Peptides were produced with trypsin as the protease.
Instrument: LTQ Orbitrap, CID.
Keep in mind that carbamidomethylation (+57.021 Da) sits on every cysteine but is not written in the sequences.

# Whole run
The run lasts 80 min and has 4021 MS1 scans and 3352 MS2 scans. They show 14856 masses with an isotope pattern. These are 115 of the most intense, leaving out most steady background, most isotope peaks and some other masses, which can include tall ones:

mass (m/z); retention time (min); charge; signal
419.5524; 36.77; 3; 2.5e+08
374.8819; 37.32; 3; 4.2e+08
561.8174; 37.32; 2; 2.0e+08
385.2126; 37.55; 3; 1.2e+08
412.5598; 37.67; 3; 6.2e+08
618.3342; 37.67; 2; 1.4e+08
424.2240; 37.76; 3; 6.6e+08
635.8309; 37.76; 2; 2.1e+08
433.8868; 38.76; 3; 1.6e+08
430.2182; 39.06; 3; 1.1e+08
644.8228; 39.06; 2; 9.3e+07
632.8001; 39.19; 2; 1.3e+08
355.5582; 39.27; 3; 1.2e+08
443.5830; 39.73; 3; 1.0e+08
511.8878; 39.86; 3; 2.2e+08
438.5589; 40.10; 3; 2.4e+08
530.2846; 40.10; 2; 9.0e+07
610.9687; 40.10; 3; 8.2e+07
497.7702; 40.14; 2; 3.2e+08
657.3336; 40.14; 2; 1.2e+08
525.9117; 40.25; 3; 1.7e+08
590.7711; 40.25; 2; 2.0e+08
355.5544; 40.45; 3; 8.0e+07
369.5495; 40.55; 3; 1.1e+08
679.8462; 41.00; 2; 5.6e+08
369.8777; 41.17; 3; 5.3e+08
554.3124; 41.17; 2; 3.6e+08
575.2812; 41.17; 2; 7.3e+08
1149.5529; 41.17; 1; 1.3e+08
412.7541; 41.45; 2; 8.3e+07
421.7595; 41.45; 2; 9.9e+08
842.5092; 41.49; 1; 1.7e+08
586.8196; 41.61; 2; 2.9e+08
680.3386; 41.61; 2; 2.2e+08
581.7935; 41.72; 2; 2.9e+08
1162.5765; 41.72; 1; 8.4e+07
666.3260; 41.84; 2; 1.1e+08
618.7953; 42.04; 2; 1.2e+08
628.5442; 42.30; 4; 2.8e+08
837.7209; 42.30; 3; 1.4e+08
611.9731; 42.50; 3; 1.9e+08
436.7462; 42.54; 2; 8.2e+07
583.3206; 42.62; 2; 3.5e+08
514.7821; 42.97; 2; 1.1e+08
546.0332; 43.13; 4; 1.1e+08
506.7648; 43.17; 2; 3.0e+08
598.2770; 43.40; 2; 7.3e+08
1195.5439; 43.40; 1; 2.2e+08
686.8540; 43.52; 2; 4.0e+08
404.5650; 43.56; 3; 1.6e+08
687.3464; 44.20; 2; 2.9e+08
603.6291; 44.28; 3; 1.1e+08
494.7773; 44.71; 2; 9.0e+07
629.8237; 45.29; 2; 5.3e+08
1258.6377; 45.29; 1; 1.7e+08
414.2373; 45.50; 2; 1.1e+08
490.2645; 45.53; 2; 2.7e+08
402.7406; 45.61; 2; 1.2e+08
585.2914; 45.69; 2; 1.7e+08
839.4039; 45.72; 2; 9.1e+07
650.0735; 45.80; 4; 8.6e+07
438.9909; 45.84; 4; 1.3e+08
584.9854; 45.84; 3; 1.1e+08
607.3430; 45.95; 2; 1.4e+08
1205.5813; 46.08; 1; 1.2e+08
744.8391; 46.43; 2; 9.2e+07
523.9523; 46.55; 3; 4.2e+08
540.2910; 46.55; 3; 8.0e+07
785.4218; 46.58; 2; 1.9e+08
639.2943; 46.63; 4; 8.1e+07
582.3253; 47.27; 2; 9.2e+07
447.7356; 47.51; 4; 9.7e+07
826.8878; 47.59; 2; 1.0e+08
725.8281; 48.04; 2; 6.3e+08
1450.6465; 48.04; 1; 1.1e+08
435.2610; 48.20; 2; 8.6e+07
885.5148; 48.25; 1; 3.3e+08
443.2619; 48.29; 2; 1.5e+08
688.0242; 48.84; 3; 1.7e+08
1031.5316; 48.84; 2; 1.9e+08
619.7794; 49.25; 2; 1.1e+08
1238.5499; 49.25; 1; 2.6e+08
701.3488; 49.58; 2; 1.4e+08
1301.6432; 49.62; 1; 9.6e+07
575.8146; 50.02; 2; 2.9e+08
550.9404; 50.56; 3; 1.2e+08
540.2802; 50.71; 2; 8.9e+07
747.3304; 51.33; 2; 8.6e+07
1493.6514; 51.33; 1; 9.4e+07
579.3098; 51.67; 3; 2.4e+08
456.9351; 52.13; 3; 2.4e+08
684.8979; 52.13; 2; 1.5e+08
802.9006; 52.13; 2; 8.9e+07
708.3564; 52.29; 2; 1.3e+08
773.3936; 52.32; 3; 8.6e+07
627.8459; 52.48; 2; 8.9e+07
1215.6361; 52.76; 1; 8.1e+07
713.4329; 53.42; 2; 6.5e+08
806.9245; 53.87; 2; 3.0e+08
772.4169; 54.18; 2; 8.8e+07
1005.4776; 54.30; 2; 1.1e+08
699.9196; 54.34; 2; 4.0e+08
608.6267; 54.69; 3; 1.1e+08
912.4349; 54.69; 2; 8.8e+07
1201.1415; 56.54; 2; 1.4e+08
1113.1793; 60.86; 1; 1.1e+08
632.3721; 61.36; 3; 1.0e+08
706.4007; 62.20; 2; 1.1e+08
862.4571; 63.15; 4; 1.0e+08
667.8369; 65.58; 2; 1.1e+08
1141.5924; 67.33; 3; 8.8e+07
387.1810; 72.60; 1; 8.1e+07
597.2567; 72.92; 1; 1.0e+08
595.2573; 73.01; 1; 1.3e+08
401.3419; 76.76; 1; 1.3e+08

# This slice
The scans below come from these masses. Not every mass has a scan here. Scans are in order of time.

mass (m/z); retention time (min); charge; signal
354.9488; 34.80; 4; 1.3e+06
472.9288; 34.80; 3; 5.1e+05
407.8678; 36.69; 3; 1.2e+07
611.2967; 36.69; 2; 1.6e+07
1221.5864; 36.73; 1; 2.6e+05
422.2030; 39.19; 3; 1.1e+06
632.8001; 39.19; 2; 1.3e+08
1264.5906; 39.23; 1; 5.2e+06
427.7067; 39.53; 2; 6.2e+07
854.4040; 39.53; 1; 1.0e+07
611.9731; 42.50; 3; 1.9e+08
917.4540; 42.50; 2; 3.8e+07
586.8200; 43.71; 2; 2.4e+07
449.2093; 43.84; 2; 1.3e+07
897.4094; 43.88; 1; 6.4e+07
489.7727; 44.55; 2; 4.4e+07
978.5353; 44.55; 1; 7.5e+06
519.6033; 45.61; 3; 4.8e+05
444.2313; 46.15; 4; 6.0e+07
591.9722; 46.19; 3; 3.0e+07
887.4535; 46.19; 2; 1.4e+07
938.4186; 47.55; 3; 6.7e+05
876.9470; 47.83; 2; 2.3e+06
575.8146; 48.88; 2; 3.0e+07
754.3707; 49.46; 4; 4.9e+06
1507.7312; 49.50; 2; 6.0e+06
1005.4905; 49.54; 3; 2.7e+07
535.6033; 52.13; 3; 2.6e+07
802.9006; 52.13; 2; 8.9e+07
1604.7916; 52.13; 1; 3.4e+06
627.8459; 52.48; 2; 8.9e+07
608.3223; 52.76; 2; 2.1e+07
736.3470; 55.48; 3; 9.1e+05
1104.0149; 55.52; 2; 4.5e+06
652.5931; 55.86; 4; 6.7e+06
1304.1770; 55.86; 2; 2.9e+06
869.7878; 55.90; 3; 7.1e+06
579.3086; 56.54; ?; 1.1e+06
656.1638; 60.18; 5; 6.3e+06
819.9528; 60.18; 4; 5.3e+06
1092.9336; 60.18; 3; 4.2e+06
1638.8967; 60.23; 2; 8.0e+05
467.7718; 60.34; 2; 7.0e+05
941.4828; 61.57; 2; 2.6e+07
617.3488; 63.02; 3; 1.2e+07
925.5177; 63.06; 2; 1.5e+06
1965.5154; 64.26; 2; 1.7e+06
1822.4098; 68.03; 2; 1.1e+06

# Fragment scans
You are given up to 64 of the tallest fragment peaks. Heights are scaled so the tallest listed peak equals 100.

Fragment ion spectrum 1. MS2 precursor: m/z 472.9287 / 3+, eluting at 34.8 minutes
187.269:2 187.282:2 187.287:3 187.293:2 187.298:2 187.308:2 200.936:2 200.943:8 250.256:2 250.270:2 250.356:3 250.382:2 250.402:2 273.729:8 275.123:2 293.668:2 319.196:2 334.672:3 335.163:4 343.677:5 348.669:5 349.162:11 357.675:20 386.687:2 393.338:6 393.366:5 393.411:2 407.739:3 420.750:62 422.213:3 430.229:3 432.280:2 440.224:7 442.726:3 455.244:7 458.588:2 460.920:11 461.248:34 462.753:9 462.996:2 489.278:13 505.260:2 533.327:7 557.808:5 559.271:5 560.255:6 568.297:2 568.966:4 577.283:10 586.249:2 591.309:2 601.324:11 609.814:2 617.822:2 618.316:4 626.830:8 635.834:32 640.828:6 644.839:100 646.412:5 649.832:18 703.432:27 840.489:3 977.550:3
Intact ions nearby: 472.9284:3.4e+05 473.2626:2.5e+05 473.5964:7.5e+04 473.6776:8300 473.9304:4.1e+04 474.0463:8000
Leading candidate: KSSHHHGLTITAK
Reliability: near certain, 99%
Peak assignments:
187.269 2 none
187.282 2 none
187.287 3 none
187.293 2 none
187.298 2 none
187.308 2 none
200.936 2 none
200.943 8 none
250.256 2 none
250.270 2 none
250.356 3 none
250.382 2 none
250.402 2 none
273.729 8 none
275.123 2 int. HH
293.668 2 none
319.196 2 y3
334.672 3 none
335.163 4 none
343.677 5 none
348.669 5 b6-H2O++
349.162 11 b6-NH3++
357.675 20 b6++
386.687 2 none
393.338 6 none
393.366 5 none
393.411 2 none
407.739 3 none
420.750 62 y8++
422.213 3 b4-H2O
430.229 3 y12+++
432.280 2 y4
440.224 7 b4
442.726 3 b8++
455.244 7 none
458.588 2 none
460.920 11 none
461.248 34 none
462.753 9 none
462.996 2 none
489.278 13 y9++
505.260 2 none
533.327 7 y5
557.808 5 y10++
559.271 5 b5-H2O
560.255 6 b5-NH3
568.297 2 none
568.966 4 none
577.283 10 b5
586.249 2 none
591.309 2 b11-H2O++
601.324 11 y11++
609.814 2 none
617.822 2 none
618.316 4 none
626.830 8 b12-H2O++
635.834 32 b12++
640.828 6 none
644.839 100 y12++
646.412 5 y6
649.832 18 none
703.432 27 y7
840.489 3 y8
977.550 3 y9

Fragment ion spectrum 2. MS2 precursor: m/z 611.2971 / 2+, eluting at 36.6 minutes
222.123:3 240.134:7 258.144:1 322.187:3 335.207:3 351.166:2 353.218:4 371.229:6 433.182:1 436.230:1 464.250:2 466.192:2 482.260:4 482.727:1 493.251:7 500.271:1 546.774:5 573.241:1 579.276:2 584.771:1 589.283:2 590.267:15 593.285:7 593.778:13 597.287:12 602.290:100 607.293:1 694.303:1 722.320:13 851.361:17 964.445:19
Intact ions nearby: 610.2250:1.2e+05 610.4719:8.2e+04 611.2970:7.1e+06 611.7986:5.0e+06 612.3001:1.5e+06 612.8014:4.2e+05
Leading candidate: EKIEDNGNFR
Reliability: near certain, 99%
Peak assignments:
222.123 3 none
240.134 7 b2-H2O
258.144 1 b2
322.187 3 y2
335.207 3 none
351.166 2 none
353.218 4 b3-H2O
371.229 6 b3
433.182 1 int. NGNF
436.230 1 y3
464.250 2 none
466.192 2 none
482.260 4 b4-H2O
482.727 1 y8++
493.251 7 y4
500.271 1 b4
546.774 5 y9++
573.241 1 none
579.276 2 none
584.771 1 none
589.283 2 none
590.267 15 y5-NH3
593.285 7 none
593.778 13 none
597.287 12 b5-H2O
602.290 100 precursor-H2O++
607.293 1 y5
694.303 1 none
722.320 13 y6
851.361 17 y7
964.445 19 y8

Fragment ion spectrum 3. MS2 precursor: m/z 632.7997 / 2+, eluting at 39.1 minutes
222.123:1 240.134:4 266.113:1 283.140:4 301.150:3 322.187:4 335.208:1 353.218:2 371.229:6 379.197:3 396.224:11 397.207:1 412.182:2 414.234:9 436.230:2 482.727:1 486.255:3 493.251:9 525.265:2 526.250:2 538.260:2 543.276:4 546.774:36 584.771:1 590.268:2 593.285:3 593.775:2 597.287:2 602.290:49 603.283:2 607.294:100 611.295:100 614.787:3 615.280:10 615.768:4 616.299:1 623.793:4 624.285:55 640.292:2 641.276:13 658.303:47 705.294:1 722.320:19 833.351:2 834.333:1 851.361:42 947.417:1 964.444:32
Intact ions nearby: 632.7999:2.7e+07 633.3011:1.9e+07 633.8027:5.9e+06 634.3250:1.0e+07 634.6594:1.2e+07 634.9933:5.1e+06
Against scan 2, the neutral mass is about 43.01 Da heavier. Shared peaks include scan 2's y3, y4, y5, y6, y7, y8, y8++ and y9++. Moved by the same mass: scan 2's b2 to 301.15, b3 to 414.23, b4 to 543.28.
Leading candidate: [Carbamyl]-EKIEDNGNFR
Reliability: very likely, 90%
Peak assignments:
222.123 1 none
240.134 4 none
266.113 1 none
283.140 4 b2-H2O
301.150 3 b2
322.187 4 y2
335.208 1 none
353.218 2 int. KIE-H2O
371.229 6 int. KIE
379.197 3 none
396.224 11 b3-H2O
397.207 1 b3-NH3
412.182 2 none
414.234 9 b3
436.230 2 y3
482.727 1 y8++
486.255 3 int. KIED
493.251 9 y4
525.265 2 b4-H2O
526.250 2 b4-NH3
538.260 2 y9-NH3++
543.276 4 b4
546.774 36 y9++
584.771 1 none
590.268 2 y5-NH3
593.285 3 none
593.775 2 none
597.287 2 none
602.290 49 none
603.283 2 none
607.294 100 y5
611.295 100 none
614.787 3 none
615.280 10 none
615.768 4 none
616.299 1 none
623.793 4 precursor-H2O++
624.285 55 precursor-NH3++
640.292 2 b5-H2O
641.276 13 b5-NH3
658.303 47 b5
705.294 1 y6-NH3
722.320 19 y6
833.351 2 y7-H2O
834.333 1 y7-NH3
851.361 42 y7
947.417 1 y8-NH3
964.444 32 y8

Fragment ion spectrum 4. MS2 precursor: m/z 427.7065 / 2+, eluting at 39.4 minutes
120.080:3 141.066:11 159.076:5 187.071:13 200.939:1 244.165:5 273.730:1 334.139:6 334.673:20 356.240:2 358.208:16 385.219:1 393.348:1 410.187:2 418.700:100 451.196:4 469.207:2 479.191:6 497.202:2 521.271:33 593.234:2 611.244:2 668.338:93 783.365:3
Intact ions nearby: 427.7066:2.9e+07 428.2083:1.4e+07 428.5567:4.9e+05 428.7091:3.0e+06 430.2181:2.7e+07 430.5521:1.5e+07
Leading candidate: ADFYNPK
Reliability: near certain, 99%
Peak assignments:
120.080 3 immonium F
141.066 11 none
159.076 5 a2
187.071 13 b2
200.939 1 none
244.165 5 y2
273.730 1 none
334.139 6 b3
334.673 20 y5++
356.240 2 none
358.208 16 y3
385.219 1 none
393.348 1 none
410.187 2 none
418.700 100 precursor-H2O++
451.196 4 none
469.207 2 a4
479.191 6 b4-H2O
497.202 2 b4
521.271 33 y4
593.234 2 b5-H2O
611.244 2 b5
668.338 93 y5
783.365 3 y6

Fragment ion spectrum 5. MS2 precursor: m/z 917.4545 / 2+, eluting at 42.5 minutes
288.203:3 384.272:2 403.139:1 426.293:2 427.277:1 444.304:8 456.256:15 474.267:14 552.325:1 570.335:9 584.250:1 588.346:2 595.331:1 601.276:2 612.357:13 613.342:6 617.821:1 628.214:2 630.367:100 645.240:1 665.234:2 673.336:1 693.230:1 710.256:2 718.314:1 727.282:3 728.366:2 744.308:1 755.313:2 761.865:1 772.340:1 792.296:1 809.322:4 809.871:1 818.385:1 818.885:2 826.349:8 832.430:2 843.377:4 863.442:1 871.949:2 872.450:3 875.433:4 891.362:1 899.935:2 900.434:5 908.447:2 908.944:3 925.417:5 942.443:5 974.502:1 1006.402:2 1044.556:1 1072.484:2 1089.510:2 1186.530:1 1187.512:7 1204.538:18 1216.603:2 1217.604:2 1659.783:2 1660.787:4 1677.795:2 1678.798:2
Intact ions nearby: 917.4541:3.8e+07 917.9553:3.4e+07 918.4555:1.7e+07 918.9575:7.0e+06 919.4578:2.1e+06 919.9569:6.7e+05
Leading candidate: VVNCQGNAVFDGELRR
Reliability: near certain, 99%
Peak assignments:
288.203 3 none
384.272 2 none
403.139 1 int. NCQ
426.293 2 y3-H2O
427.277 1 y3-NH3
444.304 8 y3
456.256 15 int. GELR
474.267 14 none
552.325 1 none
570.335 9 none
584.250 1 b5-NH3
588.346 2 none
595.331 1 none
601.276 2 b5
612.357 13 y5-H2O
613.342 6 y5-NH3
617.821 1 none
628.214 2 none
630.367 100 y5
645.240 1 none
665.234 2 none
673.336 1 none
693.230 1 none
710.256 2 none
718.314 1 none
727.282 3 none
728.366 2 y6-NH3
744.308 1 none
755.313 2 b7-NH3
761.865 1 none
772.340 1 b7
792.296 1 none
809.322 4 none
809.871 1 y14-NH3++
818.385 1 y14++
818.885 2 y14++ isotope
826.349 8 b8-NH3
832.430 2 none
843.377 4 b8
863.442 1 none
871.949 2 none
872.450 3 none
875.433 4 y7-NH3
891.362 1 none
899.935 2 none
900.434 5 none
908.447 2 precursor-H2O++
908.944 3 precursor-NH3++
925.417 5 b9-NH3
942.443 5 b9
974.502 1 y8-NH3
1006.402 2 none
1044.556 1 y9-H2O
1072.484 2 b10-NH3
1089.510 2 b10
1186.530 1 b11-H2O
1187.512 7 b11-NH3
1204.538 18 b11
1216.603 2 y11-NH3
1217.604 2 y11-NH3 isotope
1659.783 2 b15
1660.787 4 b15 isotope
1677.795 2 none
1678.798 2 none

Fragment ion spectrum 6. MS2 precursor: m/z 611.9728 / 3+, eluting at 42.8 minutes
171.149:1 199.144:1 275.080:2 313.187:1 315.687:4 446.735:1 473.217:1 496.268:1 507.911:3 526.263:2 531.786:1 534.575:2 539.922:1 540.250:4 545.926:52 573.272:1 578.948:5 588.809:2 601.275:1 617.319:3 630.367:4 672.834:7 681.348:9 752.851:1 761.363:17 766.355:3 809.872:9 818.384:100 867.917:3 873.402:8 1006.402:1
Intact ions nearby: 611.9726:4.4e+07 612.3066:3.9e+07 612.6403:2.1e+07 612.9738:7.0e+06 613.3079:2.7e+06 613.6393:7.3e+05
The same neutral mass as scan 5, in a different charge state and at about the same time. Shared peaks include scan 5's b5, y5 and y14++.
Leading candidate: VVNCQGNAVFDGELRR
Reliability: near certain, 99%
Peak assignments:
171.149 1 a2
199.144 1 b2
275.080 2 int. NC
313.187 1 b3
315.687 4 y5++
446.735 1 y7++
473.217 1 b4
496.268 1 y8++
507.911 3 y13+++
526.263 2 none
531.786 1 y9++
534.575 2 none
539.922 1 none
540.250 4 none
545.926 52 y14+++
573.272 1 none
578.948 5 y15+++
588.809 2 y10++
601.275 1 b5
617.319 3 y11++
630.367 4 y5
672.834 7 y12-NH3++
681.348 9 y12++
752.851 1 y13-NH3++
761.363 17 y13++
766.355 3 none
809.872 9 y14-NH3++
818.384 100 y14++
867.917 3 y15++
873.402 8 none
1006.402 1 none

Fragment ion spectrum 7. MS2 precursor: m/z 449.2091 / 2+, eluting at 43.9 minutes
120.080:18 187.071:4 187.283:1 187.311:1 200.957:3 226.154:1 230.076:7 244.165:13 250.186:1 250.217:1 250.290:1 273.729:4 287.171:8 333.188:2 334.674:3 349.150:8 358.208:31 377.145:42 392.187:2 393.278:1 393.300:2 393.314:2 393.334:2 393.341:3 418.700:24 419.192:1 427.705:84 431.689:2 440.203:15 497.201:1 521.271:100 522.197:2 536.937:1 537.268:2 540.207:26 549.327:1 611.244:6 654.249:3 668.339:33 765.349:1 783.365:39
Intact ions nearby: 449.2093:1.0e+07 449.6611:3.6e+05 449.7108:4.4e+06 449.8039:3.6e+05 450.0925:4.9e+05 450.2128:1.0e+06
Compared with scan 4, the neutral mass is about 43.01 Da heavier. The peaks in common include scan 4's y2, y3, y4, y5, y5++ and y6. Shifted by that mass: that scan's b2 to 230.08, b3 to 377.15, b4 to 540.21, b5 to 654.25.
Leading candidate: [Carbamyl]-ADFYNPK
Reliability: very likely, 90%
Peak assignments:
120.080 18 immonium F
187.071 4 none
187.283 1 none
187.311 1 none
200.957 3 none
226.154 1 y2-H2O
230.076 7 b2
244.165 13 y2
250.186 1 none
250.217 1 none
250.290 1 none
273.729 4 none
287.171 8 none
333.188 2 none
334.674 3 y5++
349.150 8 a3
358.208 31 y3
377.145 42 b3
392.187 2 y6++
393.278 1 none
393.300 2 none
393.314 2 none
393.334 2 none
393.341 3 none
418.700 24 none
419.192 1 none
427.705 84 none
431.689 2 none
440.203 15 precursor-H2O++
497.201 1 none
521.271 100 y4
522.197 2 b4-H2O
536.937 1 none
537.268 2 none
540.207 26 b4
549.327 1 none
611.244 6 none
654.249 3 b5
668.339 33 y5
765.349 1 y6-H2O
783.365 39 y6

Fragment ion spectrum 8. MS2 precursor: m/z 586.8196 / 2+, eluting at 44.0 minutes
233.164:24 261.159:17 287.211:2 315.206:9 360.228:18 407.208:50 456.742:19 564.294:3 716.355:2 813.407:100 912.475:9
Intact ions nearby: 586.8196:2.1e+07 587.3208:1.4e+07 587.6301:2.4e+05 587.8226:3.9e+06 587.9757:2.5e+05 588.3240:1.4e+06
Leading candidate: FLVPPQESQK
Reliability: very likely, 90%
Peak assignments:
233.164 24 a2
261.159 17 b2
287.211 2 none
315.206 9 none
360.228 18 b3
407.208 50 y7++
456.742 19 y8++
564.294 3 none
716.355 2 y6
813.407 100 y7
912.475 9 y8

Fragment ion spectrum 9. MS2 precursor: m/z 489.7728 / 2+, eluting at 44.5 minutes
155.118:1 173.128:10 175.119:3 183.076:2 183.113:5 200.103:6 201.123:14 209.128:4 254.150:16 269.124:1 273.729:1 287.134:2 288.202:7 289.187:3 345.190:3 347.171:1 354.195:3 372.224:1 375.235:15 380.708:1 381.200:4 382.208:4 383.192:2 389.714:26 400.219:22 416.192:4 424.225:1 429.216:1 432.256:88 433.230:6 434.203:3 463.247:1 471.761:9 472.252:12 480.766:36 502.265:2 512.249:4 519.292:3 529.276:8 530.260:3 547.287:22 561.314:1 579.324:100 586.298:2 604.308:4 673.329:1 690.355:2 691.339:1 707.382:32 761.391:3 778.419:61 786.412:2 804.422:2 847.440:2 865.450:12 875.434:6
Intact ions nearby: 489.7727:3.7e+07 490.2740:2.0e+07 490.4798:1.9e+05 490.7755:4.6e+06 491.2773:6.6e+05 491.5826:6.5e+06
Leading candidate: LSAQFGSLR
Reliability: near certain, 99%
Peak assignments:
155.118 1 none
173.128 10 a2
175.119 3 y1
183.076 2 none
183.113 5 b2-H2O
200.103 6 int. AQ
201.123 14 b2
209.128 4 none
254.150 16 b3-H2O
269.124 1 int. SAQ-H2O
273.729 1 none
287.134 2 int. SAQ
288.202 7 y2
289.187 3 none
345.190 3 y6-H2O++
347.171 1 int. AQF
354.195 3 y6++
372.224 1 a4
375.235 15 y3
380.708 1 y7-H2O++
381.200 4 y7-NH3++
382.208 4 b4-H2O
383.192 2 b4-NH3
389.714 26 y7++
400.219 22 b4
416.192 4 none
424.225 1 y8-H2O++
429.216 1 none
432.256 88 y4
433.230 6 y8++
434.203 3 int. SAQF
463.247 1 none
471.761 9 none
472.252 12 none
480.766 36 precursor-H2O++
502.265 2 none
512.249 4 none
519.292 3 a5
529.276 8 b5-H2O
530.260 3 b5-NH3
547.287 22 b5
561.314 1 y5-H2O
579.324 100 y5
586.298 2 b6-H2O
604.308 4 b6
673.329 1 b7-H2O
690.355 2 y6-NH3
691.339 1 b7
707.382 32 y6
761.391 3 y7-NH3
778.419 61 y7
786.412 2 b8-H2O
804.422 2 b8
847.440 2 y8-H2O
865.450 12 y8
875.434 6 none

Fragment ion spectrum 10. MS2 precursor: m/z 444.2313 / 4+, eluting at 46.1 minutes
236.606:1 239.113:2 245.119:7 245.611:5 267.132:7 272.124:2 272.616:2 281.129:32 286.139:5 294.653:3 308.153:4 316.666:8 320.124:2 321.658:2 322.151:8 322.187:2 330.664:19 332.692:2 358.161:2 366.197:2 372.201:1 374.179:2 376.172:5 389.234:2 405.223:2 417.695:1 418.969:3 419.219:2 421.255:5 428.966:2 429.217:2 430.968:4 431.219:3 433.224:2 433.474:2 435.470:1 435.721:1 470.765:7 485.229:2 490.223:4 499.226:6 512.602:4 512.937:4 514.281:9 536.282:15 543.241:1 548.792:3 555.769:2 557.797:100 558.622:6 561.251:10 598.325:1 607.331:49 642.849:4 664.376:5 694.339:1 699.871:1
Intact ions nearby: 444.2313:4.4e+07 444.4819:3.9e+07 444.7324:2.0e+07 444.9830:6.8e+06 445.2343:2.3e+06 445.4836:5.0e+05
Leading candidate: THHNAVSSYIKDVFR
Reliability: near certain, 99%
Peak assignments:
236.606 1 b4-H2O++
239.113 2 b2
245.119 7 none
245.611 5 b4++
267.132 7 none
272.124 2 b5-H2O++
272.616 2 b5-NH3++
281.129 32 b5++
286.139 5 none
294.653 3 none
308.153 4 none
316.666 8 none
320.124 2 none
321.658 2 b6-H2O++
322.151 8 b6-NH3++
322.187 2 y2
330.664 19 b6++
332.692 2 y5++
358.161 2 b3-H2O
366.197 2 none
372.201 1 y9+++
374.179 2 b7++
376.172 5 b3
389.234 2 y6++
405.223 2 y10+++
417.695 1 b8++
418.969 3 y14++++
419.219 2 y14++++ isotope
421.255 5 y3
428.966 2 none
429.217 2 none
430.968 4 none
431.219 3 none
433.224 2 none
433.474 2 none
435.470 1 none
435.721 1 none
470.765 7 y7++
485.229 2 none
490.223 4 none
499.226 6 b9++
512.602 4 y13+++
512.937 4 y13+++ isotope
514.281 9 y8++
536.282 15 y4
543.241 1 b5-H2O
548.792 3 y9-H2O++
555.769 2 b10++
557.797 100 y9++
558.622 6 none
561.251 10 b5
598.325 1 y10-H2O++
607.331 49 y10++
642.849 4 y11++
664.376 5 y5
694.339 1 none
699.871 1 y12++

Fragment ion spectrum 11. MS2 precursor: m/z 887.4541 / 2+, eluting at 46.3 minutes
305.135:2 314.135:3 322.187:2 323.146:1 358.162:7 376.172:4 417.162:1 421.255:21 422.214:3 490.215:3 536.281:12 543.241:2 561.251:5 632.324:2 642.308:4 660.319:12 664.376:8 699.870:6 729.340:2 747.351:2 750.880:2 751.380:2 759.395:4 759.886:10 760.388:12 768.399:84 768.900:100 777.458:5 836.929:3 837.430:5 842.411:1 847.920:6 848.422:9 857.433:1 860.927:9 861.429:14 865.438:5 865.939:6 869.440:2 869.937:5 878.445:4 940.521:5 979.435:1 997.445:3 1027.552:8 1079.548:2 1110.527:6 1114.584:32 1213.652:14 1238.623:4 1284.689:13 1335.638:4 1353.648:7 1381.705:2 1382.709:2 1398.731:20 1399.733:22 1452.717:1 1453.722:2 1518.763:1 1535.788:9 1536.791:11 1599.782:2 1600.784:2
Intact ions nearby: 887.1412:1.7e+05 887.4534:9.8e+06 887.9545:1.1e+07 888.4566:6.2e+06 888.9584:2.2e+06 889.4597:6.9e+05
The same neutral mass as scan 10, in a different charge state and at about the same time. The peaks in common include scan 10's b3, b5, y2, y3, y4, y5 and y12++.
Leading candidate: THHNAVSSYIKDVFR
Reliability: near certain, 99%
Peak assignments:
305.135 2 none
314.135 3 none
322.187 2 y2
323.146 1 int. HNA
358.162 7 b3-H2O
376.172 4 b3
417.162 1 none
421.255 21 y3
422.214 3 int. HNAV
490.215 3 b4
536.281 12 y4
543.241 2 b5-H2O
561.251 5 b5
632.324 2 a6
642.308 4 b6-H2O
660.319 12 b6
664.376 8 y5
699.870 6 y12++
729.340 2 b7-H2O
747.351 2 b7
750.880 2 none
751.380 2 none
759.395 4 y13-H2O++
759.886 10 y13-NH3++
760.388 12 y13-NH3++ isotope
768.399 84 y13++
768.900 100 y13++ isotope
777.458 5 y6
836.929 3 y14++
837.430 5 y14++ isotope
842.411 1 none
847.920 6 none
848.422 9 none
857.433 1 none
860.927 9 none
861.429 14 none
865.438 5 none
865.939 6 none
869.440 2 none
869.937 5 none
878.445 4 precursor-H2O++
940.521 5 y7
979.435 1 b9-H2O
997.445 3 b9
1027.552 8 y8
1079.548 2 none
1110.527 6 b10
1114.584 32 y9
1213.652 14 y10
1238.623 4 b11
1284.689 13 y11
1335.638 4 b12-H2O
1353.648 7 b12
1381.705 2 y12-NH3
1382.709 2 y12-NH3 isotope
1398.731 20 y12
1399.733 22 y12 isotope
1452.717 1 b13
1453.722 2 b13 isotope
1518.763 1 y13-NH3
1535.788 9 y13
1536.791 11 y13 isotope
1599.782 2 b14
1600.784 2 b14 isotope

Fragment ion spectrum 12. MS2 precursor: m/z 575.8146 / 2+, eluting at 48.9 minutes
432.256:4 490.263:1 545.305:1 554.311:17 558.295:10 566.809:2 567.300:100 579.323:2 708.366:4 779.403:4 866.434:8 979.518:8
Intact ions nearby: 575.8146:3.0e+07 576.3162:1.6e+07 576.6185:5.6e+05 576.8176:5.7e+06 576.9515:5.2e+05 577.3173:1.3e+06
Leading candidate: [Carbamyl]-KLSQESFLR
Reliability: long shot, 30%
Could also be: K[Carbamyl]LSQESFLR [long shot, 5%]
The doubt is over which residue is modified.
Peak assignments (top candidate):
432.256 4 none
490.263 1 y8++
545.305 1 none
554.311 17 none
558.295 10 none
566.809 2 precursor-H2O++
567.300 100 precursor-NH3++
579.323 2 none
708.366 4 none
779.403 4 y6
866.434 8 y7
979.518 8 y8

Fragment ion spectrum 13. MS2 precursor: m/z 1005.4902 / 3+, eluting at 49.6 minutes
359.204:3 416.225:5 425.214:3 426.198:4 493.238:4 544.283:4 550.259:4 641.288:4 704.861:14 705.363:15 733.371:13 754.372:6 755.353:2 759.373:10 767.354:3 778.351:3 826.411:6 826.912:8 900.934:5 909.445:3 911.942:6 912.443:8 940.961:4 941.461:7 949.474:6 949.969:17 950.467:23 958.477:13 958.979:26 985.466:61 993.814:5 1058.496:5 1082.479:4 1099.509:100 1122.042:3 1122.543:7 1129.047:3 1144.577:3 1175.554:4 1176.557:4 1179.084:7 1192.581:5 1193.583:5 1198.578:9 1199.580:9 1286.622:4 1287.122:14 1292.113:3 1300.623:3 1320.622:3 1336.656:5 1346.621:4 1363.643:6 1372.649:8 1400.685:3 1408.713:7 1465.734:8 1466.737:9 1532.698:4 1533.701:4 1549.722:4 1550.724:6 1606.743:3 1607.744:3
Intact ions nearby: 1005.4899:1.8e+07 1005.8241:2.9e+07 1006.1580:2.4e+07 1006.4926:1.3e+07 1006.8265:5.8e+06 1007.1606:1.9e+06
Leading candidate: QSQVSELKYEGNWGPLVNPESQQGSPR
Reliability: near certain, 99%
Peak assignments:
359.204 3 y3
416.225 5 y4
425.214 3 b4-H2O
426.198 4 b4-NH3
493.238 4 y9++
544.283 4 y5
550.259 4 y10++
641.288 4 b6-H2O
704.861 14 y13++
705.363 15 y13++ isotope
733.371 13 y14++
754.372 6 b7-H2O
755.353 2 b7-NH3
759.373 10 y7
767.354 3 none
778.351 3 none
826.411 6 y15++
826.912 8 y15++ isotope
900.934 5 none
909.445 3 none
911.942 6 y17++
912.443 8 y17++ isotope
940.961 4 none
941.461 7 none
949.474 6 b17-H2O++
949.969 17 b17-NH3++
950.467 23 b17-NH3++ isotope
958.477 13 b17++
958.979 26 b17++ isotope
985.466 61 y9
993.814 5 none
1058.496 5 none
1082.479 4 y10-NH3
1099.509 100 y10
1122.042 3 y20++
1122.543 7 y20++ isotope
1129.047 3 none
1144.577 3 none
1175.554 4 b10-NH3
1176.557 4 b10-NH3 isotope
1179.084 7 none
1192.581 5 b10
1193.583 5 b10 isotope
1198.578 9 y11
1199.580 9 y11 isotope
1286.622 4 y23++
1287.122 14 none
1292.113 3 none
1300.623 3 none
1320.622 3 none
1336.656 5 none
1346.621 4 b12-NH3
1363.643 6 b12
1372.649 8 none
1400.685 3 none
1408.713 7 y13
1465.734 8 y14
1466.737 9 y14 isotope
1532.698 4 b13-NH3
1533.701 4 b13-NH3 isotope
1549.722 4 b13
1550.724 6 b13 isotope
1606.743 3 b14
1607.744 3 b14 isotope

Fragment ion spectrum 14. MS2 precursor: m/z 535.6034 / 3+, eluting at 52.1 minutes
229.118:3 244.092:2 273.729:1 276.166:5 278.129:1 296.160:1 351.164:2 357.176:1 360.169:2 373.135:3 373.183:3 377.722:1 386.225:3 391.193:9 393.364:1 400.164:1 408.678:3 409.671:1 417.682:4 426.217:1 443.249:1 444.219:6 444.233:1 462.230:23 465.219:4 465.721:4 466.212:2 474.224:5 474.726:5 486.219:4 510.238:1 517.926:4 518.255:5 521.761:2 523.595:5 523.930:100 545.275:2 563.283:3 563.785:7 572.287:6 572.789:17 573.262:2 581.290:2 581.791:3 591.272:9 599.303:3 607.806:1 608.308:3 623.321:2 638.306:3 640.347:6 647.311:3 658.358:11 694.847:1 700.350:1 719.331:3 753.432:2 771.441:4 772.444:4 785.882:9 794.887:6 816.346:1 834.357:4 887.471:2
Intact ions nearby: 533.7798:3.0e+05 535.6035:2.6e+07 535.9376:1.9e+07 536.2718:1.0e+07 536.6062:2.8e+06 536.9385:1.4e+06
Leading candidate: QAIMTILDQEADTR
Reliability: near certain, 99%
Peak assignments:
229.118 3 int. LD
244.092 2 int. DQ
273.729 1 none
276.166 5 y2
278.129 1 none
296.160 1 b3-NH3
351.164 2 y6-H2O++
357.176 1 int. LDQ
360.169 2 y6++
373.135 3 int. DQE
373.183 3 y3-H2O
377.722 1 none
386.225 3 none
391.193 9 y3
393.364 1 none
400.164 1 none
408.678 3 y7-H2O++
409.671 1 none
417.682 4 y7++
426.217 1 b4-H2O
443.249 1 int. TILD
444.219 6 y4-H2O
444.233 1 none
462.230 23 y4
465.219 4 y8-H2O++
465.721 4 y8-H2O++ isotope
466.212 2 none
474.224 5 y8++
474.726 5 y8++ isotope
486.219 4 int. LDQE
510.238 1 none
517.926 4 none
518.255 5 none
521.761 2 y9-H2O++
523.595 5 none
523.930 100 none
545.275 2 b5
563.283 3 none
563.785 7 none
572.287 6 y10-H2O++
572.789 17 none
573.262 2 y5-H2O
581.290 2 y10++
581.791 3 none
591.272 9 y5
599.303 3 none
607.806 1 none
608.308 3 none
623.321 2 none
638.306 3 none
640.347 6 b6-H2O
647.311 3 none
658.358 11 b6
694.847 1 none
700.350 1 none
719.331 3 y6
753.432 2 b7-H2O
771.441 4 b7
772.444 4 none
785.882 9 none
794.887 6 none
816.346 1 y7-H2O
834.357 4 y7
887.471 2 none

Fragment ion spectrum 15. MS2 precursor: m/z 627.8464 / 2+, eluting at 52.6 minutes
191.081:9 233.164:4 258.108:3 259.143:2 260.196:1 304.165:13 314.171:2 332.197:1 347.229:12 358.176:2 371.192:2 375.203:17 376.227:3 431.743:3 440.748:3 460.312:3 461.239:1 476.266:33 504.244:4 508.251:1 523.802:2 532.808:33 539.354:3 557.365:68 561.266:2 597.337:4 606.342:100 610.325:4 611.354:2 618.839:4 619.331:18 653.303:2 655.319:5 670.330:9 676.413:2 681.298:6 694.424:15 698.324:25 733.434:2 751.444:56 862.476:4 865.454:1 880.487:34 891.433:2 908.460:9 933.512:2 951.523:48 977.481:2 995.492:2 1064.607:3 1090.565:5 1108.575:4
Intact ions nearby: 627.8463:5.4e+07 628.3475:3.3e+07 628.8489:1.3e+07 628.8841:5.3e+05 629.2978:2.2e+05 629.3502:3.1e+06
Leading candidate: [Carbamyl]-FIAEGHPLSLK
Reliability: likely, 80%
Peak assignments:
191.081 9 b1
233.164 4 none
258.108 3 int. AEG
259.143 2 none
260.196 1 y2
304.165 13 b2
314.171 2 int. IAE
332.197 1 none
347.229 12 y3
358.176 2 none
371.192 2 int. IAEG
375.203 17 b3
376.227 3 y7++
431.743 3 y8-H2O++
440.748 3 y8++
460.312 3 y4
461.239 1 none
476.266 33 y9++
504.244 4 b4
508.251 1 none
523.802 2 y10-H2O++
532.808 33 y10++
539.354 3 y5-H2O
557.365 68 y5
561.266 2 b5
597.337 4 none
606.342 100 none
610.325 4 none
611.354 2 none
618.839 4 precursor-H2O++
619.331 18 precursor-NH3++
653.303 2 none
655.319 5 none
670.330 9 a6
676.413 2 y6-H2O
681.298 6 none
694.424 15 y6
698.324 25 b6
733.434 2 y7-H2O
751.444 56 y7
862.476 4 y8-H2O
865.454 1 none
880.487 34 y8
891.433 2 none
908.460 9 b8
933.512 2 y9-H2O
951.523 48 y9
977.481 2 b9-H2O
995.492 2 b9
1064.607 3 y10
1090.565 5 b10-H2O
1108.575 4 b10

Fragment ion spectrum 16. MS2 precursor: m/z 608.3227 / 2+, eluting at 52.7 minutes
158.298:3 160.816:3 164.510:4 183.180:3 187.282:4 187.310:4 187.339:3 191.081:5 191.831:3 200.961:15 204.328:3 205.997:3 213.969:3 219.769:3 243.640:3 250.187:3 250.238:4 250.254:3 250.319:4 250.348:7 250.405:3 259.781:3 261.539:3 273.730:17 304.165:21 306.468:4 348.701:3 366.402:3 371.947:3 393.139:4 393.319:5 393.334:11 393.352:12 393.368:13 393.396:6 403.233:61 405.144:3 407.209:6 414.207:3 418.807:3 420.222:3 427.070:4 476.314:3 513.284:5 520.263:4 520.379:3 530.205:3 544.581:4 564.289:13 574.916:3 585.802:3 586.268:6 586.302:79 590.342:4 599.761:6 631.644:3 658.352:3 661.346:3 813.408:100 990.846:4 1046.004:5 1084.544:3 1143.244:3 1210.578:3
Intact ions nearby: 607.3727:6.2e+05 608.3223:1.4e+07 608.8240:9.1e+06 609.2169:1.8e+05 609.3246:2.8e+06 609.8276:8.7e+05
Leading candidate: no reliable match

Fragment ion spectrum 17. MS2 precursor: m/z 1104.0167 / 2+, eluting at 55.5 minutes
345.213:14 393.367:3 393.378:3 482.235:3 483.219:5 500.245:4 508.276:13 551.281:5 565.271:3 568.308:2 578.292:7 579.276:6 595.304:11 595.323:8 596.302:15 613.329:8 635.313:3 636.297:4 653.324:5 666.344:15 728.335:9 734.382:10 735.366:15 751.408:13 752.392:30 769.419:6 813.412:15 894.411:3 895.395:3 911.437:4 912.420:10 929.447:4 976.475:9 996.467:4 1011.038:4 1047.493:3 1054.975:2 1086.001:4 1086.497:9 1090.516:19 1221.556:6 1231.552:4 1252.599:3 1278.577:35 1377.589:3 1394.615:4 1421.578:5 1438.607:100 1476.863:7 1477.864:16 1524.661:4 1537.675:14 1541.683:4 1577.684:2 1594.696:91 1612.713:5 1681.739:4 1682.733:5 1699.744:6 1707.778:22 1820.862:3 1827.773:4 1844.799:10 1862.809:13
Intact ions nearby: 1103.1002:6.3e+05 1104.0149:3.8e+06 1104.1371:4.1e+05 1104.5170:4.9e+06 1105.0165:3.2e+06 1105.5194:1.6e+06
Leading candidate: NTGNLLGVCGMNYFASYPTK
Reliability: near certain, 99%
Peak assignments:
345.213 14 y3
393.367 3 none
393.378 3 none
482.235 3 b5-H2O
483.219 5 b5-NH3
500.245 4 b5
508.276 13 y4
551.281 5 none
565.271 3 none
568.308 2 none
578.292 7 none
579.276 6 none
595.304 11 y5
595.323 8 b6-H2O
596.302 15 b6-NH3
613.329 8 b6
635.313 3 none
636.297 4 none
653.324 5 b7-NH3
666.344 15 y6
728.335 9 none
734.382 10 none
735.366 15 none
751.408 13 b8-H2O
752.392 30 b8-NH3
769.419 6 b8
813.412 15 y7
894.411 3 none
895.395 3 none
911.437 4 b9-H2O
912.420 10 b9-NH3
929.447 4 b9
976.475 9 y8
996.467 4 y18++
1011.038 4 none
1047.493 3 none
1054.975 2 none
1086.001 4 none
1086.497 9 none
1090.516 19 y9
1221.556 6 y10
1231.552 4 b12
1252.599 3 none
1278.577 35 y11
1377.589 3 b13-NH3
1394.615 4 b13
1421.578 5 y12-NH3
1438.607 100 y12
1476.863 7 none
1477.864 16 none
1524.661 4 b14-NH3
1537.675 14 y13
1541.683 4 b14
1577.684 2 y14-NH3
1594.696 91 y14
1612.713 5 b15
1681.739 4 b16-H2O
1682.733 5 b16-NH3
1699.744 6 b16
1707.778 22 y15
1820.862 3 y16
1827.773 4 none
1844.799 10 b17-H2O
1862.809 13 b17

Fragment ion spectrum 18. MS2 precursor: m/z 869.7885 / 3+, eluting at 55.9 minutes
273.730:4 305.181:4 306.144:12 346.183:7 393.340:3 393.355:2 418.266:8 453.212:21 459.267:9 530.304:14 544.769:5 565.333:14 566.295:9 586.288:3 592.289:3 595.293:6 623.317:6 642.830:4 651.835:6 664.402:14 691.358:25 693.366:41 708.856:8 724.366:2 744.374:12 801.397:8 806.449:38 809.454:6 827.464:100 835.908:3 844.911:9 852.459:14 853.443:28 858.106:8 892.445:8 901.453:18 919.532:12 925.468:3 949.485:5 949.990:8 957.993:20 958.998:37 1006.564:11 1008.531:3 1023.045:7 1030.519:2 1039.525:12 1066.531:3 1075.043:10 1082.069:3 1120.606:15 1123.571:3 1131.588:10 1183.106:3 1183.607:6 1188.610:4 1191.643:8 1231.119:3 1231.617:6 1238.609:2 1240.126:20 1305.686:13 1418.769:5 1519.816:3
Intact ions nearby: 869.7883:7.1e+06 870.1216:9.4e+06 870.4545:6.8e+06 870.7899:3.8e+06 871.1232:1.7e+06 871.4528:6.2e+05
Leading candidate: KNAMFVPHYTLNANSIIYALNGR
Reliability: near certain, 99%
Peak assignments:
273.730 4 none
305.181 4 none
306.144 12 none
346.183 7 y3
393.340 3 none
393.355 2 none
418.266 8 none
453.212 21 none
459.267 9 y4
530.304 14 y5
544.769 5 b9++
565.333 14 none
566.295 9 none
586.288 3 b10-H2O++
592.289 3 b5
595.293 6 b10++
623.317 6 none
642.830 4 b11-H2O++
651.835 6 b11++
664.402 14 none
691.358 25 b6
693.366 41 y6
708.856 8 b12++
724.366 2 none
744.374 12 b13++
801.397 8 b14++
806.449 38 y7
809.454 6 none
827.464 100 none
835.908 3 b15-H2O++
844.911 9 b15++
852.459 14 none
853.443 28 none
858.106 8 none
892.445 8 b16-H2O++
901.453 18 b16++
919.532 12 y8
925.468 3 b8
949.485 5 b17-NH3++
949.990 8 y17-H2O++
957.993 20 b17++
958.998 37 y17++
1006.564 11 y9
1008.531 3 y18++
1023.045 7 none
1030.519 2 b18-H2O++
1039.525 12 b18++
1066.531 3 b19-NH3++
1075.043 10 b19++
1082.069 3 y19++
1120.606 15 y10
1123.571 3 none
1131.588 10 b20++
1183.106 3 y21++
1183.607 6 y21++ isotope
1188.610 4 b21++
1191.643 8 y11
1231.119 3 y22-H2O++
1231.617 6 y22-NH3++
1238.609 2 none
1240.126 20 y22++
1305.686 13 y12
1418.769 5 y13
1519.816 3 y14

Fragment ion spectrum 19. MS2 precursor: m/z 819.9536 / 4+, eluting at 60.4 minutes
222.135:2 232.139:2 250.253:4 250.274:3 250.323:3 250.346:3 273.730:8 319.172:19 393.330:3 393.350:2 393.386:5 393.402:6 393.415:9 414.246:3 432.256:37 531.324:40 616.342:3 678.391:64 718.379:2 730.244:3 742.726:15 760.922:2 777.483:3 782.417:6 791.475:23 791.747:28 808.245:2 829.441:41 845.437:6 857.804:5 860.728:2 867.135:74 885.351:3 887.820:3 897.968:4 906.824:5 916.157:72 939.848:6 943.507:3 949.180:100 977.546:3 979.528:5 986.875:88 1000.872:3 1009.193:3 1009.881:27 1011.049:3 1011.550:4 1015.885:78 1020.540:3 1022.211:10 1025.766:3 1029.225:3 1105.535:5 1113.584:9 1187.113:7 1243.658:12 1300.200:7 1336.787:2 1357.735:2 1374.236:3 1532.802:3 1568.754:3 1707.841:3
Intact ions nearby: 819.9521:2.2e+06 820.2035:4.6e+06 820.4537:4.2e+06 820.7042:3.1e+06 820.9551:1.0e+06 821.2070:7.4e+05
Leading candidate: IVQFQSKPNTILLPHHADADFLLFVLSGR
Reliability: near certain, 98%
Peak assignments:
222.135 2 none
232.139 2 y2
250.253 4 none
250.274 3 none
250.323 3 none
250.346 3 none
273.730 8 none
319.172 19 y3
393.330 3 none
393.350 2 none
393.386 5 none
393.402 6 none
393.415 9 none
414.246 3 y4-H2O
432.256 37 y4
531.324 40 y5
616.342 3 b5
678.391 64 y6
718.379 2 none
730.244 3 none
742.726 15 b20+++
760.922 2 none
777.483 3 none
782.417 6 none
791.475 23 y7
791.747 28 b21+++
808.245 2 none
829.441 41 b22+++
845.437 6 none
857.804 5 none
860.728 2 none
867.135 74 b23+++
885.351 3 none
887.820 3 y24+++
897.968 4 y16++
906.824 5 none
916.157 72 b24+++
939.848 6 none
943.507 3 none
949.180 100 b25+++
977.546 3 none
979.528 5 y26+++
986.875 88 b26+++
1000.872 3 none
1009.193 3 none
1009.881 27 none
1011.049 3 y18++
1011.550 4 b18-H2O++
1015.885 78 b27+++
1020.540 3 none
1022.211 10 y27+++
1025.766 3 none
1029.225 3 none
1105.535 5 none
1113.584 9 b20++
1187.113 7 b21++
1243.658 12 b22++
1300.200 7 b23++
1336.787 2 none
1357.735 2 none
1374.236 3 none
1532.802 3 none
1568.754 3 none
1707.841 3 none

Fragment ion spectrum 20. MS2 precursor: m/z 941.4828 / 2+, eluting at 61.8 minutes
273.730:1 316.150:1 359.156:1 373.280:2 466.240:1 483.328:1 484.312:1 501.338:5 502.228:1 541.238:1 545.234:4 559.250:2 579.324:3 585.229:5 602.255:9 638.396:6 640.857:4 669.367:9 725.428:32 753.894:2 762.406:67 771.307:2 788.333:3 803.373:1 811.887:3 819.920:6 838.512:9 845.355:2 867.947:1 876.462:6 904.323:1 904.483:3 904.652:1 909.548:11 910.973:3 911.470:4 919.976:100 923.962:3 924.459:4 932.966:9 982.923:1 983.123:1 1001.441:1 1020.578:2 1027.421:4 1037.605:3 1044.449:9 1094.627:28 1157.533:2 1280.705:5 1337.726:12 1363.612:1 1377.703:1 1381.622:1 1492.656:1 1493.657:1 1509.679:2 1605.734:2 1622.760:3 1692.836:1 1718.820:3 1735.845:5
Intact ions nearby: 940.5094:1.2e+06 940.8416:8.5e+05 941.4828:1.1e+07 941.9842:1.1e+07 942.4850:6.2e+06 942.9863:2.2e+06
Leading candidate: [Carbamyl]-SLDWGWGQAISHQLLK
Reliability: likely, 65%
Peak assignments:
273.730 1 none
316.150 1 none
359.156 1 b3
373.280 2 y3
466.240 1 int. ISHQ
483.328 1 y4-H2O
484.312 1 y4-NH3
501.338 5 y4
502.228 1 none
541.238 1 none
545.234 4 b4
559.250 2 none
579.324 3 none
585.229 5 none
602.255 9 b5
638.396 6 y5
640.857 4 y11++
669.367 9 y12++
725.428 32 y6
753.894 2 y13-NH3++
762.406 67 y13++
771.307 2 none
788.333 3 b6
803.373 1 b14-NH3++
811.887 3 b14++
819.920 6 y14++
838.512 9 y7
845.355 2 b7
867.947 1 y15-NH3++
876.462 6 y15++
904.323 1 none
904.483 3 none
904.652 1 none
909.548 11 y8
910.973 3 none
911.470 4 none
919.976 100 none
923.962 3 none
924.459 4 none
932.966 9 precursor-NH3++
982.923 1 none
983.123 1 none
1001.441 1 none
1020.578 2 y9-NH3
1027.421 4 b9-NH3
1037.605 3 y9
1044.449 9 b9
1094.627 28 y10
1157.533 2 b10
1280.705 5 y11
1337.726 12 y12
1363.612 1 b12-H2O
1377.703 1 none
1381.622 1 b12
1492.656 1 b13-NH3
1493.657 1 b13-NH3 isotope
1509.679 2 b13
1605.734 2 b14-NH3
1622.760 3 b14
1692.836 1 none
1718.820 3 b15-NH3
1735.845 5 b15

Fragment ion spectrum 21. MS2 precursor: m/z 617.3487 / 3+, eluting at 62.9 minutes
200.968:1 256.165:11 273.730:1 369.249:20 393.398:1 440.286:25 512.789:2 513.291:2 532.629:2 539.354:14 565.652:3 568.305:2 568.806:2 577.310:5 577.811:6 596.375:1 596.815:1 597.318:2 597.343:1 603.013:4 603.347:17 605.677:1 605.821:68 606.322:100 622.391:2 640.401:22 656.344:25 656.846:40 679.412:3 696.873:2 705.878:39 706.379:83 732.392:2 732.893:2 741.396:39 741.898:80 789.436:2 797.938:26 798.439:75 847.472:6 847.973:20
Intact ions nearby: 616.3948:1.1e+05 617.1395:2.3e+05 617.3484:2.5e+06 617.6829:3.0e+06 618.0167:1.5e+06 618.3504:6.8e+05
Leading candidate: [Carbamyl]-LVLAVTGEPFLVHFHK
Reliability: very likely, 85%
Peak assignments:
200.968 1 none
256.165 11 b2
273.730 1 none
369.249 20 b3
393.398 1 none
440.286 25 b4
512.789 2 y8++
513.291 2 y8++ isotope
532.629 2 none
539.354 14 b5
565.652 3 none
568.305 2 none
568.806 2 none
577.310 5 y9++
577.811 6 y9++ isotope
596.375 1 none
596.815 1 y10-H2O++
597.318 2 y10-H2O++ isotope
597.343 1 none
603.013 4 none
603.347 17 none
605.677 1 none
605.821 68 y10++
606.322 100 y10++ isotope
622.391 2 b6-H2O
640.401 22 b6
656.344 25 y11++
656.846 40 y11++ isotope
679.412 3 b7-H2O
696.873 2 y12-H2O++
705.878 39 y12++
706.379 83 none
732.392 2 y13-H2O++
732.893 2 y13-H2O++ isotope
741.396 39 y13++
741.898 80 none
789.436 2 none
797.938 26 y14++
798.439 75 none
847.472 6 y15++
847.973 20 none

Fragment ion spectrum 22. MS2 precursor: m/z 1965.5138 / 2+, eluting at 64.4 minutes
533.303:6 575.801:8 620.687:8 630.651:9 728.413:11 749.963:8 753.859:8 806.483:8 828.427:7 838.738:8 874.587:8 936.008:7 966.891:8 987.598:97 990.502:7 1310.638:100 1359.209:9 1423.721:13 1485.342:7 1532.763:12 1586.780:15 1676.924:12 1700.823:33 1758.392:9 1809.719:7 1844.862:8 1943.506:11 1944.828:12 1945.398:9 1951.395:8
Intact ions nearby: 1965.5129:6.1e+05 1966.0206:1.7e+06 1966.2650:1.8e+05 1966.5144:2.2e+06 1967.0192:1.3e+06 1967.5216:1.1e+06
Leading candidate: LRQNIGQNSSPDIYNPQAGSITTATSLDFPALWLLK
Reliability: toss-up, 60%
Peak assignments:
533.303 6 none
575.801 8 none
620.687 8 none
630.651 9 none
728.413 11 none
749.963 8 none
753.859 8 none
806.483 8 none
828.427 7 none
838.738 8 none
874.587 8 none
936.008 7 none
966.891 8 none
987.598 97 y8
990.502 7 none
1310.638 100 b12
1359.209 9 y25-H2O++
1423.721 13 b13
1485.342 7 none
1532.763 12 none
1586.780 15 b14
1676.924 12 y15
1700.823 33 b15
1758.392 9 y33-NH3++
1809.719 7 none
1844.862 8 none
1943.506 11 none
1944.828 12 none
1945.398 9 none
1951.395 8 none

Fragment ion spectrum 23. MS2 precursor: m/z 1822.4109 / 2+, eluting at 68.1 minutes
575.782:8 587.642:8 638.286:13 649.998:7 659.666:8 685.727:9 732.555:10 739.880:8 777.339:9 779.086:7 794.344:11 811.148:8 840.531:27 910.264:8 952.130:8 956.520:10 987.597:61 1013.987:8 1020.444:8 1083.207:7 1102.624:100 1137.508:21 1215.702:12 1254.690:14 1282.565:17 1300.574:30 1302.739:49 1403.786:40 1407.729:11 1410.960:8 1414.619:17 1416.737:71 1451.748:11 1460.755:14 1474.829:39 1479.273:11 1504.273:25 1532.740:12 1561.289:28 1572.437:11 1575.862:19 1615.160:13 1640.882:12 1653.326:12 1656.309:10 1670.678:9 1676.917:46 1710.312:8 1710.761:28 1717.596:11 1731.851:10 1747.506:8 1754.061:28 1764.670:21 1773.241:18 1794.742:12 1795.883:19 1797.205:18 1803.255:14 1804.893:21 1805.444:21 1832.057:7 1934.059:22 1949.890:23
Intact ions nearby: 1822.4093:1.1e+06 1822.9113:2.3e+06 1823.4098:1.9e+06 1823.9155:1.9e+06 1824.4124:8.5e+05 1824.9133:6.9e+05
Leading candidate: [Gln->pyro-Glu]-QNIGQNSSPDIYNPQAGSITTATSLDFPALWLLK
Reliability: very likely, 90%
Peak assignments:
575.782 8 none
587.642 8 none
638.286 13 b6
649.998 7 none
659.666 8 none
685.727 9 none
732.555 10 none
739.880 8 none
777.339 9 none
779.086 7 none
794.344 11 b8-H2O
811.148 8 none
840.531 27 y7
910.264 8 none
952.130 8 none
956.520 10 none
987.597 61 y8
1013.987 8 none
1020.444 8 none
1083.207 7 none
1102.624 100 y9
1137.508 21 b11
1215.702 12 y10
1254.690 14 none
1282.565 17 b12-H2O
1300.574 30 b12
1302.739 49 y11
1403.786 40 y12
1407.729 11 y26-H2O++
1410.960 8 none
1414.619 17 b13
1416.737 71 y26++
1451.748 11 y27-NH3++
1460.755 14 none
1474.829 39 y13
1479.273 11 none
1504.273 25 none
1532.740 12 none
1561.289 28 none
1572.437 11 none
1575.862 19 y14
1615.160 13 none
1640.882 12 none
1653.326 12 y31++
1656.309 10 none
1670.678 9 none
1676.917 46 y15
1710.312 8 none
1710.761 28 b16
1717.596 11 none
1731.851 10 none
1747.506 8 none
1754.061 28 none
1764.670 21 none
1773.241 18 none
1794.742 12 none
1795.883 19 none
1797.205 18 none
1803.255 14 none
1804.893 21 none
1805.444 21 none
1832.057 7 none
1934.059 22 y18
1949.890 23 b19-H2O

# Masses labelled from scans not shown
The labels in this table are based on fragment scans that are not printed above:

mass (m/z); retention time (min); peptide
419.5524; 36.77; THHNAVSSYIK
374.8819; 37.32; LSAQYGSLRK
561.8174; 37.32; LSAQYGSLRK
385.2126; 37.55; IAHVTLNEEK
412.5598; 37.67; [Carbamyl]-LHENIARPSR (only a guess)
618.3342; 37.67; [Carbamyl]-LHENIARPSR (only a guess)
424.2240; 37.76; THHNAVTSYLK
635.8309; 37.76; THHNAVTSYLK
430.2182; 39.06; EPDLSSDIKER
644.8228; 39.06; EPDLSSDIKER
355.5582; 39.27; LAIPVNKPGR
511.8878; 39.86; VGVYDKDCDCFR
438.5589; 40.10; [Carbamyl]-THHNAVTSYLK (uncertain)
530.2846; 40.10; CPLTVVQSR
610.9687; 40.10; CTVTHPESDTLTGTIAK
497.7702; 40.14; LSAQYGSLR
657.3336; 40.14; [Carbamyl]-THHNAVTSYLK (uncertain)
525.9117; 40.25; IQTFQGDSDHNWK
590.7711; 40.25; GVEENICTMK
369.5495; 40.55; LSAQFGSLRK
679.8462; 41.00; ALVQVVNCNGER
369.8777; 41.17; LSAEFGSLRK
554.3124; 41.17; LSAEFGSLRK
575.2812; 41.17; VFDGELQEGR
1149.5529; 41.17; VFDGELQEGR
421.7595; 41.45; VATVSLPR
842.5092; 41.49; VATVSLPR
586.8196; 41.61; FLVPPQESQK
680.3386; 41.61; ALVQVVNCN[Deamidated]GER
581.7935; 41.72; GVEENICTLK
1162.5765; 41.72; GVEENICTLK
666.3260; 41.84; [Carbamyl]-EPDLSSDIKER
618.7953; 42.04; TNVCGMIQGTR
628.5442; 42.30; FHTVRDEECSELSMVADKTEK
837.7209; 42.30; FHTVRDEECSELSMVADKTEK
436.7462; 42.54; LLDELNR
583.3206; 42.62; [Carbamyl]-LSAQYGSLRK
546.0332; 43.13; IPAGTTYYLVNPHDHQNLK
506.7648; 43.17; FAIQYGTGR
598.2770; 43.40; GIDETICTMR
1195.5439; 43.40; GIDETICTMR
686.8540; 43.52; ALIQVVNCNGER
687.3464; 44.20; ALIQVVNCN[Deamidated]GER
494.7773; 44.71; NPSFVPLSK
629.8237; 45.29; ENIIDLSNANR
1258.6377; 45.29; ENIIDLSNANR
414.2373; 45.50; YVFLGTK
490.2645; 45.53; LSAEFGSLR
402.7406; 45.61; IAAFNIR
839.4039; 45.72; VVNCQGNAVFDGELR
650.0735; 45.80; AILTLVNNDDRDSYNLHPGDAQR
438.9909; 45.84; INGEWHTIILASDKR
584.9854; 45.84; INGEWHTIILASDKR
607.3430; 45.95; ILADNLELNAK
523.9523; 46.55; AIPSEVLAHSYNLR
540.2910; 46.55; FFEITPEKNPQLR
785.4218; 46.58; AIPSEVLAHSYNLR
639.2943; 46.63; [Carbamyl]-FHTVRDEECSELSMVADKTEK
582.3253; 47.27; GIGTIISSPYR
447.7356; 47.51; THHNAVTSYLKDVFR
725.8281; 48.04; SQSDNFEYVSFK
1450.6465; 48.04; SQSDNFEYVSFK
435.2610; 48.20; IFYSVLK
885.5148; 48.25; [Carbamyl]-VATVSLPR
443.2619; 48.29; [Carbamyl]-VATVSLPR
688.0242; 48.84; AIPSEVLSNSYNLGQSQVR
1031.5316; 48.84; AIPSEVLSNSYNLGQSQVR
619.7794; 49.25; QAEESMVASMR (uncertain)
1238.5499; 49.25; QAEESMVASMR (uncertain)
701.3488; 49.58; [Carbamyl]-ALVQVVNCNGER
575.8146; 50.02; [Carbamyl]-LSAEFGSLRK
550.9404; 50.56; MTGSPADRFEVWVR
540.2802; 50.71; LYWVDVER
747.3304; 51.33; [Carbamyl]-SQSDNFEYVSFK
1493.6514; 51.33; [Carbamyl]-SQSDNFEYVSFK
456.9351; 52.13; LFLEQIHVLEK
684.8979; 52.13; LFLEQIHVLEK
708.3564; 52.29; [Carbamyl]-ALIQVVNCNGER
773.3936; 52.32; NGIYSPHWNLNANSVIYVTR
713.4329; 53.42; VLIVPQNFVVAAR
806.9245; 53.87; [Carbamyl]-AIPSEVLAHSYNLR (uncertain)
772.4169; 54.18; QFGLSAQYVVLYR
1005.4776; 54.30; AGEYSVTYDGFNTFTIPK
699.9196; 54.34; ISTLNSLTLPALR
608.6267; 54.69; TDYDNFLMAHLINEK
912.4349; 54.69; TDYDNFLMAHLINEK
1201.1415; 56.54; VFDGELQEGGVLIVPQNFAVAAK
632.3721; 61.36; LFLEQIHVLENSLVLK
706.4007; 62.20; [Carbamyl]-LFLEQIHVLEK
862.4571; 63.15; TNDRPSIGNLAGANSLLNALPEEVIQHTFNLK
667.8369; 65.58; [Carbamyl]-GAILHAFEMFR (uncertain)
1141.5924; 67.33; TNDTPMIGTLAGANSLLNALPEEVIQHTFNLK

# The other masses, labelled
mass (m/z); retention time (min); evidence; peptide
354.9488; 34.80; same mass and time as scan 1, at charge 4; KSSHHHGLTITAK
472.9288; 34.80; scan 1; KSSHHHGLTITAK
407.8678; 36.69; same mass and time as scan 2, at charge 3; EKIEDNGNFR
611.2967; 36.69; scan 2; EKIEDNGNFR
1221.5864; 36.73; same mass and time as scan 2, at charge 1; EKIEDNGNFR
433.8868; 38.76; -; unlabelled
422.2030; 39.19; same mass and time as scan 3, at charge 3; [Carbamyl]-EKIEDNGNFR
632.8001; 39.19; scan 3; [Carbamyl]-EKIEDNGNFR
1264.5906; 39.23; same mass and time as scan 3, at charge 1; [Carbamyl]-EKIEDNGNFR
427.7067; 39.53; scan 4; ADFYNPK
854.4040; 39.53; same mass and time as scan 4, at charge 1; ADFYNPK
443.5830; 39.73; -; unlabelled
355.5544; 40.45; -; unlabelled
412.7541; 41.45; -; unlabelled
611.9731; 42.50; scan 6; VVNCQGNAVFDGELRR
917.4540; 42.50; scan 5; VVNCQGNAVFDGELRR
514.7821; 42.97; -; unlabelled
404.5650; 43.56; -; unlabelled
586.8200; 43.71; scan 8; FLVPPQESQK
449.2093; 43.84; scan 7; [Carbamyl]-ADFYNPK
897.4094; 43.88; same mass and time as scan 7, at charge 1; [Carbamyl]-ADFYNPK
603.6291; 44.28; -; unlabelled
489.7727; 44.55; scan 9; LSAQFGSLR
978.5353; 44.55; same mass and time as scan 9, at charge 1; LSAQFGSLR
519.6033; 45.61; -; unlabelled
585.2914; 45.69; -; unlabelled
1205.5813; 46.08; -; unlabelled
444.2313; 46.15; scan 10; THHNAVSSYIKDVFR
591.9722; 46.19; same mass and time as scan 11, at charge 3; THHNAVSSYIKDVFR
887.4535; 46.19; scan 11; THHNAVSSYIKDVFR
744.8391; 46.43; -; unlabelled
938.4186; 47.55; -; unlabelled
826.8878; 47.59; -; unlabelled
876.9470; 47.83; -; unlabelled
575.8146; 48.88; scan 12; [Carbamyl]-KLSQESFLR (only a guess)
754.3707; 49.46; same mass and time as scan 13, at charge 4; QSQVSELKYEGNWGPLVNPESQQGSPR
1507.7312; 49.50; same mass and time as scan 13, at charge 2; QSQVSELKYEGNWGPLVNPESQQGSPR
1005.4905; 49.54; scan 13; QSQVSELKYEGNWGPLVNPESQQGSPR
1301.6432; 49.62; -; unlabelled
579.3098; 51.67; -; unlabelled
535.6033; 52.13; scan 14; QAIMTILDQEADTR
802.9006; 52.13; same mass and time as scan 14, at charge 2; QAIMTILDQEADTR
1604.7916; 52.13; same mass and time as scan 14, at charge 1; QAIMTILDQEADTR
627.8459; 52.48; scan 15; [Carbamyl]-FIAEGHPLSLK (uncertain)
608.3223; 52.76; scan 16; unlabelled
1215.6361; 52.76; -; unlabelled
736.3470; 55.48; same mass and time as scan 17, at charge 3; NTGNLLGVCGMNYFASYPTK
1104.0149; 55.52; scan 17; NTGNLLGVCGMNYFASYPTK
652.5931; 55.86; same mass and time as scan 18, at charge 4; KNAMFVPHYTLNANSIIYALNGR
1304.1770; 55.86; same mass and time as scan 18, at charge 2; KNAMFVPHYTLNANSIIYALNGR
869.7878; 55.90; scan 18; KNAMFVPHYTLNANSIIYALNGR
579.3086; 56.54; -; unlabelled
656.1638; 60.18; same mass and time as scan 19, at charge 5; IVQFQSKPNTILLPHHADADFLLFVLSGR
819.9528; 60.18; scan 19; IVQFQSKPNTILLPHHADADFLLFVLSGR
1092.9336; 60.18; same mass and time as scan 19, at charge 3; IVQFQSKPNTILLPHHADADFLLFVLSGR
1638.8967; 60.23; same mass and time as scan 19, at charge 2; IVQFQSKPNTILLPHHADADFLLFVLSGR
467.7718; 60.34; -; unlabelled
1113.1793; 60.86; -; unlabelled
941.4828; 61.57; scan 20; [Carbamyl]-SLDWGWGQAISHQLLK (uncertain)
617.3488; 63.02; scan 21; [Carbamyl]-LVLAVTGEPFLVHFHK
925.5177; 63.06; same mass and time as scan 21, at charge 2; [Carbamyl]-LVLAVTGEPFLVHFHK
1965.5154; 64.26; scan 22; LRQNIGQNSSPDIYNPQAGSITTATSLDFPALWLLK (uncertain)
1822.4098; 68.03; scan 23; [Gln->pyro-Glu]-QNIGQNSSPDIYNPQAGSITTATSLDFPALWLLK
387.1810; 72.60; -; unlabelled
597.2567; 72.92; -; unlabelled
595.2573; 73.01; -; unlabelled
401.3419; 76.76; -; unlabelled